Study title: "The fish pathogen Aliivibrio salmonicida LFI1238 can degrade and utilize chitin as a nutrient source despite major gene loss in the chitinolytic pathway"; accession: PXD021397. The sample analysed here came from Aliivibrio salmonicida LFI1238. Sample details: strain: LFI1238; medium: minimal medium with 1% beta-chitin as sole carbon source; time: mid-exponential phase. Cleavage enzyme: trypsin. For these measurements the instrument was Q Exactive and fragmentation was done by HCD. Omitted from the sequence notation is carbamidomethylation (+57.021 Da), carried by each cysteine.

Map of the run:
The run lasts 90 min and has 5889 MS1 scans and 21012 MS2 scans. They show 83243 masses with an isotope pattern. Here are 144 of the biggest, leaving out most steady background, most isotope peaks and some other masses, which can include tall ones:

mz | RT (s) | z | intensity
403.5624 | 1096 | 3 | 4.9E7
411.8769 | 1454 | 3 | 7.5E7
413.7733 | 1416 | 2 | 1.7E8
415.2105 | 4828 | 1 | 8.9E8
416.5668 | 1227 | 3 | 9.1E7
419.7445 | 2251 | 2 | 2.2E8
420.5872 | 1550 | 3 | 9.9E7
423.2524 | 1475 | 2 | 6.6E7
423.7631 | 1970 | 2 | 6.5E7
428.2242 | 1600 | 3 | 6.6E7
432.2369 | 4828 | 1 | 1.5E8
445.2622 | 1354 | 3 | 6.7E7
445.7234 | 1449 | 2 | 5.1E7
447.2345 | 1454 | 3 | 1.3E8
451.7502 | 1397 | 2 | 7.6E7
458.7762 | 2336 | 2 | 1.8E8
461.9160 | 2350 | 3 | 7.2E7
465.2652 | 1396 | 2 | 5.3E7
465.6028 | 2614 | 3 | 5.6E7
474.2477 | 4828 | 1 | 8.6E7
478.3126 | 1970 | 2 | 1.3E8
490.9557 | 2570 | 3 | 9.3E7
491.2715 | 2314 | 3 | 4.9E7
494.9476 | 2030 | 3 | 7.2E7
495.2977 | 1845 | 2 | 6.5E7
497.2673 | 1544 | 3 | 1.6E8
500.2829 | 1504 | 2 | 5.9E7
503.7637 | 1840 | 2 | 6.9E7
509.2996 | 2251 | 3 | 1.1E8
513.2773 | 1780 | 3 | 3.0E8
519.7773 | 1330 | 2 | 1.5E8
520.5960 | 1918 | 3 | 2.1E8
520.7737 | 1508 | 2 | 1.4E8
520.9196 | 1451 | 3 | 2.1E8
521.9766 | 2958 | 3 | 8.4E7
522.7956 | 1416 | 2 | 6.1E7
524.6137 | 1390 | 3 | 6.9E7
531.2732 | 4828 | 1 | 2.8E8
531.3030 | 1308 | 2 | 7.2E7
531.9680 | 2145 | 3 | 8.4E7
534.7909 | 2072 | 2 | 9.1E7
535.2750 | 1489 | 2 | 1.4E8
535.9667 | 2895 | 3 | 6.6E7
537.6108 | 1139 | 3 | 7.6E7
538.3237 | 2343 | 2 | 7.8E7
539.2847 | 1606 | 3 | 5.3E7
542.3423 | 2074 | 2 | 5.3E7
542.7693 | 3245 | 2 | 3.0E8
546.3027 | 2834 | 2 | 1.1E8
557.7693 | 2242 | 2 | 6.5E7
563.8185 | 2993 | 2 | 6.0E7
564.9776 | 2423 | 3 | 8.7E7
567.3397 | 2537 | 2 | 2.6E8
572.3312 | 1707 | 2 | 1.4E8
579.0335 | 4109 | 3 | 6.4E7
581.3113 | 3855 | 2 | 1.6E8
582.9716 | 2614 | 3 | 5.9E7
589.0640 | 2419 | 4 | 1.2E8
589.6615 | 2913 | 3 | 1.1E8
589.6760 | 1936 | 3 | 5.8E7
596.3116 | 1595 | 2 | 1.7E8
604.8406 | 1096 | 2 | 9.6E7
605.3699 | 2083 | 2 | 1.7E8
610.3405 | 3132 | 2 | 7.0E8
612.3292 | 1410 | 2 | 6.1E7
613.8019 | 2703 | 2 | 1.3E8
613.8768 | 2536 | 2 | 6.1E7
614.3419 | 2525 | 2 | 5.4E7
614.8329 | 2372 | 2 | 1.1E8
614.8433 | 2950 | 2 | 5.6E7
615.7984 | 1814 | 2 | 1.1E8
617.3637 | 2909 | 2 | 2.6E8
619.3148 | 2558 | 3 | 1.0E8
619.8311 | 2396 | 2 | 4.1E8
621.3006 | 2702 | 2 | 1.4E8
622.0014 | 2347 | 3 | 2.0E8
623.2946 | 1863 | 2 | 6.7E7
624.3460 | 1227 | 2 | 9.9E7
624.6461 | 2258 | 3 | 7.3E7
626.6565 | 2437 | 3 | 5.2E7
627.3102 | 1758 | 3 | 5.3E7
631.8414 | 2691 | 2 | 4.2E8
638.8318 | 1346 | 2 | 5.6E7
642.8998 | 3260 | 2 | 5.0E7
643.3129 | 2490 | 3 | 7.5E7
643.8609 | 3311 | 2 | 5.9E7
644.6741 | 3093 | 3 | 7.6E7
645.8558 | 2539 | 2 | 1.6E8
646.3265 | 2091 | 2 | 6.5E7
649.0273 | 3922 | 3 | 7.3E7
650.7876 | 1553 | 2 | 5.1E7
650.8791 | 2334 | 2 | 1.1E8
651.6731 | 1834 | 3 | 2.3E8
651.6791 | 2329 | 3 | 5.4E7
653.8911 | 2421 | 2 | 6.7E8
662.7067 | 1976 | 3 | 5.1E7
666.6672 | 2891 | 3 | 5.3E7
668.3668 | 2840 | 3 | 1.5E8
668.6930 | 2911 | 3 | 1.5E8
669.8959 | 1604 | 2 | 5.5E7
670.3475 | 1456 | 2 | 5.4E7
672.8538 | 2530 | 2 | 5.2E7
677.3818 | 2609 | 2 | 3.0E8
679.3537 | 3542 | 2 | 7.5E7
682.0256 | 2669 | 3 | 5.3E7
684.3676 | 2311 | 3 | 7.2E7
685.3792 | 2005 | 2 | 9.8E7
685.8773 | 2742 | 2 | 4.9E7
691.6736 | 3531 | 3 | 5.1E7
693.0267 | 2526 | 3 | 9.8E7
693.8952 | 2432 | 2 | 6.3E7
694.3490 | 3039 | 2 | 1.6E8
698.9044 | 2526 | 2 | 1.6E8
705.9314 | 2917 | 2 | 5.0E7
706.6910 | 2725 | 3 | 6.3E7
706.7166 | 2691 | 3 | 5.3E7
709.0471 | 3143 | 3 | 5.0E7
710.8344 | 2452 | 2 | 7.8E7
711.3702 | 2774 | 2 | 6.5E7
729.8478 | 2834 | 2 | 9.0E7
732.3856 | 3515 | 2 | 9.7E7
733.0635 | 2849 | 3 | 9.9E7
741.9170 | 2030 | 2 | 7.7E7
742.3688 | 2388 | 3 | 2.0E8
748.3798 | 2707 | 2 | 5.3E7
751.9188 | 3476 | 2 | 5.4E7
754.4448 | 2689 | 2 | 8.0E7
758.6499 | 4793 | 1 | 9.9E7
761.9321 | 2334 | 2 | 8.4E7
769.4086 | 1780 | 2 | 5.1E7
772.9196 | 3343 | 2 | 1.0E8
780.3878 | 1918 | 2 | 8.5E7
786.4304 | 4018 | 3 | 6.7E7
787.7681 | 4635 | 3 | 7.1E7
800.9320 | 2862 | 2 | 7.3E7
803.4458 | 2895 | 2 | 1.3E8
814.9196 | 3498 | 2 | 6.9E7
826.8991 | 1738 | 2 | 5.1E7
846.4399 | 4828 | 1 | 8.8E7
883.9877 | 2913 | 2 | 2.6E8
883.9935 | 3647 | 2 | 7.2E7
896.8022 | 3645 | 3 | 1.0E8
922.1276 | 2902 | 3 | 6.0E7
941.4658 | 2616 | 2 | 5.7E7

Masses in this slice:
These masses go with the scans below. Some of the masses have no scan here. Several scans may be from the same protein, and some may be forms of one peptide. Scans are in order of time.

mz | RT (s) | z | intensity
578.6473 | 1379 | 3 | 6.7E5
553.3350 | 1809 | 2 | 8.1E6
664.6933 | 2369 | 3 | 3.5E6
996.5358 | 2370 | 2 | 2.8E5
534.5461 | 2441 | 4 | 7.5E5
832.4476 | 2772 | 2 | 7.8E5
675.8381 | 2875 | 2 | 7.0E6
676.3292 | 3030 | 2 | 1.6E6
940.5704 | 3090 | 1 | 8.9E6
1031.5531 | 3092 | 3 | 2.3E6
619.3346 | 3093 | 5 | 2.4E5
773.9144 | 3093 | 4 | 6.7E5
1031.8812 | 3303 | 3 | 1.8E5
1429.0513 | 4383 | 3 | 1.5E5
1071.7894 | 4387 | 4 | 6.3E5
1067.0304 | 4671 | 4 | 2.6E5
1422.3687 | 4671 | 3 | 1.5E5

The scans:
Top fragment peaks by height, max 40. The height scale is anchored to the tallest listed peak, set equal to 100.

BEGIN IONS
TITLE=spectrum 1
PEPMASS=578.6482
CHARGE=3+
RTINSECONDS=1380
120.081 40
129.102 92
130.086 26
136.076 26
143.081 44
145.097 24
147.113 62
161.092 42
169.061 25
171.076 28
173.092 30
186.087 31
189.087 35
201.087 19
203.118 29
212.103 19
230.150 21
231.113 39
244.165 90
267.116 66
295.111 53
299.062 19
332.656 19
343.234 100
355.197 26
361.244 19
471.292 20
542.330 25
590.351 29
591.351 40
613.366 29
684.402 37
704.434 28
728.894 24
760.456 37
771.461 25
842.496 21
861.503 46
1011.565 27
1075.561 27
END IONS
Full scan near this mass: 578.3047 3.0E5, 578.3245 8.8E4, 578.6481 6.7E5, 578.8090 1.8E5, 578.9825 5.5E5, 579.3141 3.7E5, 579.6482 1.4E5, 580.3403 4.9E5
Assignments: y1+ +K = 147.11; y2+ +P = 244.17; y4+ +VQ = 471.29; y5+ +A = 542.33; y6+ +A = 613.37; y7+ +A = 684.40; y10+ +PFM[Oxidation] = 1075.56; b2+ +ST = 189.09; y1-H2O+ = 129.10; y1-NH3+ = 130.09; y3-NH3+ = 355.20; y10-CH4SO+ = 1011.57; b2-H2O+ = 171.08; a2+ = 161.09; int TKL = 343.23; imm F = 120.08
Top candidate: STQTKLPFM[Oxidation]AAAVQPK, probability 99%

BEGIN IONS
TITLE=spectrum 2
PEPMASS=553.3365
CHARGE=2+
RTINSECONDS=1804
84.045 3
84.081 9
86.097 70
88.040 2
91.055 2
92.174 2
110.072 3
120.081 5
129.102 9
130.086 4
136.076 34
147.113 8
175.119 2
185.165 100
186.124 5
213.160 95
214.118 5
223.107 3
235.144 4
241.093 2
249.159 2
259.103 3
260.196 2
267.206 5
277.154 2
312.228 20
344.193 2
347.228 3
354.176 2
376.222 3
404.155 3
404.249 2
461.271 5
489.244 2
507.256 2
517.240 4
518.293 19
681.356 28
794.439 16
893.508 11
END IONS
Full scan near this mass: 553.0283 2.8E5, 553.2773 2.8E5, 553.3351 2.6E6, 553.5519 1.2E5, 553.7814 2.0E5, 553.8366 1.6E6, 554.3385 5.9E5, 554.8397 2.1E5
Assignments: y1+ +K = 147.11; y2+ +I = 260.20; y3+ +S = 347.23; y4+ +G = 404.25; y5+ +G = 461.27; y6+ +G = 518.29; y7+ +Y = 681.36; y8+ +I = 794.44; y9+ +V = 893.51; b2+ +VL = 213.16; b3+ +V = 312.23; y1-H2O+ = 129.10; y1-NH3+ = 130.09; a2+ = 185.17; int IY-CO = 249.16; int GGGS = 259.10; int IY = 277.15; int VIY = 376.22; imm K-NH3 = 84.08; imm L/I = 86.10; imm Y = 136.08
Top candidate: VLVIYGGGSIK, probability 99%

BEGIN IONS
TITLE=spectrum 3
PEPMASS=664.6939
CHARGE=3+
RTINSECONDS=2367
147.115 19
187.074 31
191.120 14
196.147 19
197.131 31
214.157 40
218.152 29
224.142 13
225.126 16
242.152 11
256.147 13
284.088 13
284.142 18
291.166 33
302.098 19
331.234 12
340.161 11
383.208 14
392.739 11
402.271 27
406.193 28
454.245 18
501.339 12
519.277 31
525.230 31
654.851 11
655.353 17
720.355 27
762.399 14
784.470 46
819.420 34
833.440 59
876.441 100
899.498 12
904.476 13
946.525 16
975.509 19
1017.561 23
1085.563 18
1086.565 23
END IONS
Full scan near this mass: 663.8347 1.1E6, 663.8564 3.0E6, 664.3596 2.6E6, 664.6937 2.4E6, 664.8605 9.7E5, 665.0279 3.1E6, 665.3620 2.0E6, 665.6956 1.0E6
Assignments: y1+ +K = 147.12; y3+ +GS = 291.17; y4+ +D = 406.19; y5+ +I = 519.28; y8+ +GSV = 762.40; y9+ +G = 819.42; y10+ +G = 876.44; y11+ +V = 975.51; b6+ = 720.36; b7+ +I = 833.44; b8+ +L = 946.53; b9+ +A = 1017.56
Top candidate: AEKIDYILAVGGGSVIDGSK, probability 99%
Probably mixed in: QLGEDPWVAIAK/2 at m/z 663.86, with y3+ = 331.23; y4+ = 402.27; y5+ = 501.34; y7+ = 784.47; y8+ = 899.50; y10+ = 1085.56

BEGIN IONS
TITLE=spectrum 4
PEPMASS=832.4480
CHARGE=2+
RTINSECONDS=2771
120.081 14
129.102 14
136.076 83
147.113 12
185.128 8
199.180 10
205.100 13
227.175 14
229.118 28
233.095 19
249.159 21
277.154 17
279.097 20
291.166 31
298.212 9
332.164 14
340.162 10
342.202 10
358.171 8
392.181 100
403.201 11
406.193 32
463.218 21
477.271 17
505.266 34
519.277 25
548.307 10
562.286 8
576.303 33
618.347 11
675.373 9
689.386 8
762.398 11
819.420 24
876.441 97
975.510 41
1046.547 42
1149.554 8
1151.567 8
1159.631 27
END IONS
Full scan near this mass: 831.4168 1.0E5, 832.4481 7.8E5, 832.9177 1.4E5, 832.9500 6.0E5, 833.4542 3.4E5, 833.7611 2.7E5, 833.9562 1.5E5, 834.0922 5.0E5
Relative to scan 3, this peptide measures about 328.18 Da lighter. Shared peaks include scan 3's y1+, y3+, y4+, y5+, y8+, y9+, y10+ and y11+. Moved by the same mass: scan 3's b6+ to 392.18 (b3+ here), b7+ to 505.27 (b4+ here), b8+ to 618.35 (b5+ here), b9+ to 689.39 (b6+ here).
Assignments: y1+ +K = 147.11; y3+ +GS = 291.17; y4+ +D = 406.19; y5+ +I = 519.28; y8+ +GSV = 762.40; y9+ +G = 819.42; y10+ +G = 876.44; y11+ +V = 975.51; y13+ +LA = 1159.63; b2+ +ID = 229.12; b3+ +Y = 392.18; b4+ +I = 505.27; b5+ +L = 618.35; b6+ +A = 689.39; b11+ = 1046.55; y1-H2O+ = 129.10; a4+ = 477.27; int LA = 185.13; int IL-CO = 199.18; int IL = 227.18; int YI-CO = 249.16; int YI = 277.15; int DY = 279.10; int ILA = 298.21; imm Y = 136.08
Top candidate: IDYILAVGGGSVIDGSK, probability 99%

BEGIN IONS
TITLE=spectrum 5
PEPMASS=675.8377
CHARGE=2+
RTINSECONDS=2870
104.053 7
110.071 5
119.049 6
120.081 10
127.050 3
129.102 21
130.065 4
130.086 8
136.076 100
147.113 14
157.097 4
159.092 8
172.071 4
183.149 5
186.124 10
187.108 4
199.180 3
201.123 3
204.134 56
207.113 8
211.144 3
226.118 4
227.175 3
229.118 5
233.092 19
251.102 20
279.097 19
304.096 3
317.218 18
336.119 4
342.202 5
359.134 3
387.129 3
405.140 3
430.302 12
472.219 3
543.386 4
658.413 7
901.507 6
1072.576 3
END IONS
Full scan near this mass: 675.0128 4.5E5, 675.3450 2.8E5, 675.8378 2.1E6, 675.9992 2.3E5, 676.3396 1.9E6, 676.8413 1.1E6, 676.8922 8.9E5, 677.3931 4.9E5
Assignments: y1+ +K = 147.11; y2+ +G = 204.13; y3+ +I = 317.22; y4+ +L = 430.30; y5+ +I = 543.39; y6+ +D = 658.41; y8+ +GW = 901.51; y10+ +GN = 1072.58; b2+ +YD = 279.10; b3+ +G = 336.12; y1-H2O+ = 129.10; y1-NH3+ = 130.09; y2-H2O+ = 186.12; y2-NH3+ = 187.11; a2+ = 251.10; int GN = 172.07; int IL-CO = 199.18; int DI-CO = 201.12; int IL = 227.18; int DI = 229.12; int DIL = 342.20; int GWD = 359.13; int GWDI = 472.22; imm Y = 136.08; imm W = 159.09
Top candidate: YDGNGWDILIGK, probability 99%

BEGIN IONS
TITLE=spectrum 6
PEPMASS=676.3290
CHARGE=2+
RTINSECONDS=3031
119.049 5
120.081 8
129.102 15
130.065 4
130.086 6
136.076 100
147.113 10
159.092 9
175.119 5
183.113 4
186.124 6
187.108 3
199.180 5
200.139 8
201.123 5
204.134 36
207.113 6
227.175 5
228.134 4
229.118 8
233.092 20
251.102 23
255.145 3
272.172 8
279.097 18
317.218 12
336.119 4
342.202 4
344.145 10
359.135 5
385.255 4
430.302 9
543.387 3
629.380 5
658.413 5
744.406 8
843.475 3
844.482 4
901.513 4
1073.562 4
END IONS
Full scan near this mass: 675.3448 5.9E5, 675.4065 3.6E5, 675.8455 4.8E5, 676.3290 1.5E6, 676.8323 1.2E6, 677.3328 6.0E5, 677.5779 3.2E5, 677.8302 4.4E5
Relative to scan 5, the neutral mass is about 0.98 Da heavier. The peaks in common include that scan's b3+, y1+, y2+, y3+, y4+, y5+, y6+ and y8+. Shifted by that mass: that scan's y10+ to 1073.56.
Assignments: y1+ +K = 147.11; y2+ +G = 204.13; y3+ +I = 317.22; y4+ +L = 430.30; y5+ +I = 543.39; y6+ +D = 658.41; y8+ +GW = 901.51; y10+ +GN[Deamidated] = 1073.56; b2+ +YD = 279.10; b3+ +G = 336.12; y1-H2O+ = 129.10; y1-NH3+ = 130.09; y2-H2O+ = 186.12; y2-NH3+ = 187.11; a2+ = 251.10; int IL-CO = 199.18; int DI-CO = 201.12; int IL = 227.18; int DI = 229.12; int DIL = 342.20; int N[Deamidated]GW = 359.14; imm Y = 136.08; imm W = 159.09
Top candidate: YDGN[Deamidated]GWDILIGK, probability 99%

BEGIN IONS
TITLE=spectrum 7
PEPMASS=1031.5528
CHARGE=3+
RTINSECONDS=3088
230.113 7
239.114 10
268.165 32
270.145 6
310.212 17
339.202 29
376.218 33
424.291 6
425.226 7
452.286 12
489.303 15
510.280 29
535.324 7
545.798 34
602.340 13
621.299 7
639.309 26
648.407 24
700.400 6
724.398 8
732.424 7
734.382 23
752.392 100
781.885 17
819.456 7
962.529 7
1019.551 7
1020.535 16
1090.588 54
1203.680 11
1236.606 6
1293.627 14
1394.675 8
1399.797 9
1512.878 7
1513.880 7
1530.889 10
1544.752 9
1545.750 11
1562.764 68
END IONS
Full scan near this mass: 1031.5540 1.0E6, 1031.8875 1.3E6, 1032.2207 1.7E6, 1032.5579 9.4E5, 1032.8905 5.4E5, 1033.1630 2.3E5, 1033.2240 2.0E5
Assignments: y3+ +TQK = 376.22; y4+ +I = 489.30; y7+ +GSV = 732.42; y8+ +S = 819.46; y10+ +SN = 1020.54; y12+ +SE = 1236.61; y13+ +G = 1293.63; y14+ +T = 1394.68; y16+ +PA = 1562.76; y16++ = 781.89; b2+ +HT = 239.11; b6+ = 639.31; b7+ +I = 752.39; b8++ +P = 425.23; b9+ +L = 962.53; b10+ +G = 1019.55; b10++ = 510.28; b11+ +A = 1090.59; b11++ = 545.80; b12+ +I = 1203.68; b12++ = 602.34; b15+ +LTL = 1530.89; y16-H2O+ = 1544.75; y16-NH3+ = 1545.75; b6-H2O+ = 621.30; b7-H2O+ = 734.38; b14-H2O+ = 1399.80; b14-H2O++ = 700.40; b15-H2O+ = 1512.88; a7+ = 724.40; int TQ = 230.11; int PLG = 268.17; int PAT = 270.15; int PLGA = 339.20; int PLGAI = 452.29; b15-H2O+ iso1 = 1513.88
Top candidate: HTVTEAIPLGAILTLPATGSESNSGSVITQK, probability 99%

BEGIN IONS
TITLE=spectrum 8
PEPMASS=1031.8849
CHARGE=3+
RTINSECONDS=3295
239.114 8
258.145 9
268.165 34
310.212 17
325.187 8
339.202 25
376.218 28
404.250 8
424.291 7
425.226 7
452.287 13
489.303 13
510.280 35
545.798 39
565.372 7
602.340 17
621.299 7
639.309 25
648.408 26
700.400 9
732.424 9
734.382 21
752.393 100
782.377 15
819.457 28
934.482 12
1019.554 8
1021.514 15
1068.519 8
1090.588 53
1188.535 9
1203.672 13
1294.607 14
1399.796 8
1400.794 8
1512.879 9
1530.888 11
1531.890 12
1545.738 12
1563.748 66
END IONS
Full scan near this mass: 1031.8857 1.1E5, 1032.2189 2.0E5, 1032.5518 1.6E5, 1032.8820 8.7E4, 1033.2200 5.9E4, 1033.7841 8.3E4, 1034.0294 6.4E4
Against scan 7, this peptide measures about 1.00 Da heavier. Shared peaks include scan 7's b11++, b12+, b12++, b15+, y3+, y4+, y7+ and y8+. Moved by the same mass, divided by the ion's charge: that scan's y10+ to 1021.51, y13+ to 1294.61, y16+ to 1563.75, y16++ to 782.38.
Assignments: y3+ +TQK = 376.22; y4+ +I = 489.30; y7+ +GSV = 732.42; y8+ +S = 819.46; y9+ +N[Deamidated] = 934.48; y10+ +S = 1021.51; y13+ +GSE = 1294.61; y16+ +PAT = 1563.75; y16++ = 782.38; b2+ +HT = 239.11; b6+ = 639.31; b7+ +I = 752.39; b8++ +P = 425.23; b10+ +LG = 1019.55; b10++ = 510.28; b11+ +A = 1090.59; b11++ = 545.80; b12+ +I = 1203.67; b12++ = 602.34; b15+ +LTL = 1530.89; y2-NH3+ = 258.15; y16-H2O+ = 1545.74; b6-H2O+ = 621.30; b7-H2O+ = 734.38; b14-H2O+ = 1399.80; b14-H2O++ = 700.40; b15-H2O+ = 1512.88; int PLG = 268.17; int PLGA = 339.20; int PLGAI = 452.29; int PLGAIL = 565.37; b14-H2O+ iso1 = 1400.79; b15+ iso1 = 1531.89
Top candidate: HTVTEAIPLGAILTLPATGSESN[Deamidated]SGSVITQK, probability 99%

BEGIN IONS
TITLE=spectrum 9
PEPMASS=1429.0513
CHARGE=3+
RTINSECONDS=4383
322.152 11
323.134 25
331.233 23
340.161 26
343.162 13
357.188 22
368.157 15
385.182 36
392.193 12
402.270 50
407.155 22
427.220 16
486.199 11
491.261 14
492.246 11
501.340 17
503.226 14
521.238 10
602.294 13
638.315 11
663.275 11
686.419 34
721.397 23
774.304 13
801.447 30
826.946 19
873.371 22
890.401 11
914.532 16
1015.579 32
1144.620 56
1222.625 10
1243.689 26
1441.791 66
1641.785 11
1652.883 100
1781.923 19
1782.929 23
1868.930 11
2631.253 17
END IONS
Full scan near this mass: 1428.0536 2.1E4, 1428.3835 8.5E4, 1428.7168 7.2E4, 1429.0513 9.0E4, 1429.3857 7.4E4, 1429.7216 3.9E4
Assignments: y3+ +IAK = 331.23; y4+ +A = 402.27; y5+ +V = 501.34; y7+ +NA = 686.42; y8+ +D = 801.45; y9+ +L = 914.53; y10+ +T = 1015.58; y11+ +E = 1144.62; y12+ +V = 1243.69; y14+ +PT = 1441.79; y14++ = 721.40; y16+ +PN = 1652.88; y16++ = 826.95; y17+ +E = 1781.92; b4+ = 385.18; b6+ +YD = 663.28; b8+ +QV = 890.40; b4-NH3+ = 368.16; b7-NH3+ = 774.30; b8-NH3+ = 873.37; a4+ = 357.19; int DQV = 343.16; int YDQ = 407.16; int PTVE = 427.22; int PNPTVE = 638.32; y17+ iso1 = 1782.93
Top candidate: NNGVYDQVVAALVDHSWIEFSGVEPNPTVETLDNAVAIAK picked at isotope +3, probability 90%

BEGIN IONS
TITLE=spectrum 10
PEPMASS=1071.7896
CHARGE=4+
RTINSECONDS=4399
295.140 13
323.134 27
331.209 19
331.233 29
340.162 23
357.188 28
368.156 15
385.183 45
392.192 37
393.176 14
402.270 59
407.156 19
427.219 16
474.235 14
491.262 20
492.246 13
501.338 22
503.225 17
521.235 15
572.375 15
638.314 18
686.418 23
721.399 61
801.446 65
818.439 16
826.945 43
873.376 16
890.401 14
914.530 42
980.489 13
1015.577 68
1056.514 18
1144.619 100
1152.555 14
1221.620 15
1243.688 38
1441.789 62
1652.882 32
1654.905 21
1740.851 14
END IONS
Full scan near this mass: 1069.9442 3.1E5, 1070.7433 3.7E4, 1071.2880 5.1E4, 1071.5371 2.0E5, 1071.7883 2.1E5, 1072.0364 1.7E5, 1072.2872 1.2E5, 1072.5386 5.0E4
Assignments: y3+ +IAK = 331.23; y4+ +A = 402.27; y5+ +V = 501.34; y6+ +A = 572.38; y7+ +N = 686.42; y8+ +D = 801.45; y9+ +L = 914.53; y10+ +T = 1015.58; y11+ +E = 1144.62; y12+ +V = 1243.69; y14+ +PT = 1441.79; y14++ = 721.40; y16+ +PN = 1652.88; y16++ = 826.95; y27+++ = 980.49; b4+ = 385.18; b8+ = 890.40; y16-NH3++ = 818.44; b4-NH3+ = 368.16; b8-NH3+ = 873.38; a4+ = 357.19; int YDQ = 407.16; int PTVE = 427.22; int PNPTVE = 638.31
Top candidate: NNGVYDQVVAALVDHSWIEFSGVEPNPTVETLDNAVAIAK picked at isotope +2, probability 90%

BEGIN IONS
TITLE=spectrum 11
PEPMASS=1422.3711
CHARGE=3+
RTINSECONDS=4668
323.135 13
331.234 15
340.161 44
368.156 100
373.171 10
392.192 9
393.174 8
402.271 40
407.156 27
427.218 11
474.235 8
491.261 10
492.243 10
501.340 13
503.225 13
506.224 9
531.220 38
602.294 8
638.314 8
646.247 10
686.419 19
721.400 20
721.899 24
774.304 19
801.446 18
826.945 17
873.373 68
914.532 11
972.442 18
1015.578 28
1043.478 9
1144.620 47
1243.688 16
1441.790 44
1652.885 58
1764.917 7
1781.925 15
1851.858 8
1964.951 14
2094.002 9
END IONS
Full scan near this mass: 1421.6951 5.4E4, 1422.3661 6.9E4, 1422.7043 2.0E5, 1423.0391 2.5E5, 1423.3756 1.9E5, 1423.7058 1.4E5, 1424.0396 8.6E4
Assignments: y3+ +IAK = 331.23; y4+ +A = 402.27; y5+ +V = 501.34; y7+ +NA = 686.42; y8+ +D = 801.45; y9+ +L = 914.53; y10+ +T = 1015.58; y11+ +E = 1144.62; y12+ +V = 1243.69; y14+ +PT = 1441.79; y14++ = 721.40; y16+ +PN = 1652.89; y16++ = 826.95; y17+ +E = 1781.93; b4+ = 368.16; b5+ +Y = 531.22; b6+ +D = 646.25; b7+ +Q = 774.30; b8+ +V = 873.37; b9+ +V = 972.44; b10+ +A = 1043.48; b17+ = 1851.86; b18+ +I = 1964.95; b19+ +E = 2094.00; a4+ = 340.16; a5+ = 503.23; int SGVE = 373.17; int YDQ = 407.16; int PTVE = 427.22; int VYDQ = 506.22; int PNPTVE = 638.31; y14++ iso1 = 721.90
Top candidate: N[Ammonia-loss]NGVYDQVVAALVDHSWIEFSGVEPNPTVETLDNAVAIAK, probability 35% / NN[Ammonia-loss]GVYDQVVAALVDHSWIEFSGVEPNPTVETLDNAVAIAK, probability 35% / other, probability 30%
Localization is not certain.

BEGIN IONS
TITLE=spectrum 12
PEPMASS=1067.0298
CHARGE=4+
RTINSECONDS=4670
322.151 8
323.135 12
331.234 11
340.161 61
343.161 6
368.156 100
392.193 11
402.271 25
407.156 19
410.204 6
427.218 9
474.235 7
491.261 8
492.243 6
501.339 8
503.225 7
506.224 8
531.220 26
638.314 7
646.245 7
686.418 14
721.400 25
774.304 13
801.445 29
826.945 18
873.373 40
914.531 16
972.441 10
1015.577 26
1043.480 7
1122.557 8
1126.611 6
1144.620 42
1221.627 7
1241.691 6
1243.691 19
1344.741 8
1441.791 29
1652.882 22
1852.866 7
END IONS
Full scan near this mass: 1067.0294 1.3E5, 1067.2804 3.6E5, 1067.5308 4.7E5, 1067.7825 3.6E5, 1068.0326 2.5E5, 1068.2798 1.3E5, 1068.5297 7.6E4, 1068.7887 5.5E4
Assignments: y3+ +IAK = 331.23; y4+ +A = 402.27; y5+ +V = 501.34; y7+ +NA = 686.42; y8+ +D = 801.45; y9+ +L = 914.53; y10+ +T = 1015.58; y11+ +E = 1144.62; y12+ +V = 1243.69; y13+ +T = 1344.74; y14+ +P = 1441.79; y14++ = 721.40; y16+ +PN = 1652.88; y16++ = 826.95; b4+ = 368.16; b5+ +Y = 531.22; b6+ +D = 646.25; b7+ +Q = 774.30; b8+ +V = 873.37; b9+ +V = 972.44; b10+ +A = 1043.48; y11-H2O+ = 1126.61; a4+ = 340.16; a5+ = 503.23; int DQV = 343.16; int YDQ = 407.16; int PNPT = 410.20; int PTVE = 427.22; int VYDQ = 506.22; int PNPTVE = 638.31
Top candidate: N[Ammonia-loss]NGVYDQVVAALVDHSWIEFSGVEPNPTVETLDNAVAIAK, probability 20% / NN[Ammonia-loss]GVYDQVVAALVDHSWIEFSGVEPNPTVETLDNAVAIAK, probability 20% / other, probability 60%
Localization is not certain.

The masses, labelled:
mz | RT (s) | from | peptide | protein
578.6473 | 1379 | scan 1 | STQTKLPFM[Oxidation]AAAVQPK | Iron-containing alcohol dehydrogenase (B6EJ51)
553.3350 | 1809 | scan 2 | VLVIYGGGSIK | Iron-containing alcohol dehydrogenase (B6EJ51)
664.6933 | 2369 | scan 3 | AEKIDYILAVGGGSVIDGSK | Iron-containing alcohol dehydrogenase (B6EJ51)
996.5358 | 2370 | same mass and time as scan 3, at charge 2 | AEKIDYILAVGGGSVIDGSK | Iron-containing alcohol dehydrogenase (B6EJ51)
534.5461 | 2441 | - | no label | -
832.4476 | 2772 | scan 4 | IDYILAVGGGSVIDGSK | Iron-containing alcohol dehydrogenase (B6EJ51)
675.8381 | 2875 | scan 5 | YDGNGWDILIGK | Iron-containing alcohol dehydrogenase (B6EJ51)
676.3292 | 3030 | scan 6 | YDGN[Deamidated]GWDILIGK | Iron-containing alcohol dehydrogenase (B6EJ51)
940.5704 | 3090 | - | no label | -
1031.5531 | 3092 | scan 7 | HTVTEAIPLGAILTLPATGSESNSGSVITQK | Iron-containing alcohol dehydrogenase (B6EJ51)
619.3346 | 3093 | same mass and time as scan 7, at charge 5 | HTVTEAIPLGAILTLPATGSESNSGSVITQK | Iron-containing alcohol dehydrogenase (B6EJ51)
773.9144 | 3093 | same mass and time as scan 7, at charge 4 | HTVTEAIPLGAILTLPATGSESNSGSVITQK | Iron-containing alcohol dehydrogenase (B6EJ51)
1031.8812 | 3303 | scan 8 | HTVTEAIPLGAILTLPATGSESN[Deamidated]SGSVITQK | Iron-containing alcohol dehydrogenase (B6EJ51)
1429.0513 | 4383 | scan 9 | NNGVYDQVVAALVDHSWIEFSGVEPNPTVETLDNAVAIAK picked at isotope +3 | Iron-containing alcohol dehydrogenase (B6EJ51)
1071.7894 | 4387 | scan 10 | NNGVYDQVVAALVDHSWIEFSGVEPNPTVETLDNAVAIAK picked at isotope +2 | Iron-containing alcohol dehydrogenase (B6EJ51)
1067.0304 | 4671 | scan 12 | N[Ammonia-loss]NGVYDQVVAALVDHSWIEFSGVEPNPTVETLDNAVAIAK (only a guess) | Iron-containing alcohol dehydrogenase (B6EJ51), if the peptide is right
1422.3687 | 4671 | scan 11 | N[Ammonia-loss]NGVYDQVVAALVDHSWIEFSGVEPNPTVETLDNAVAIAK (only a guess) | Iron-containing alcohol dehydrogenase (B6EJ51), if the peptide is right

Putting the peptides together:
- Scans 1, 2, 3, 4, 5, 6, 7, 8, 9 and 10: 7 peptides of Iron-containing alcohol dehydrogenase (VSAL_I1094, B6EJ51). These scans cover residues 31-101 and 109-167 of its 382 residues. Scans 11 and 12 may belong here too.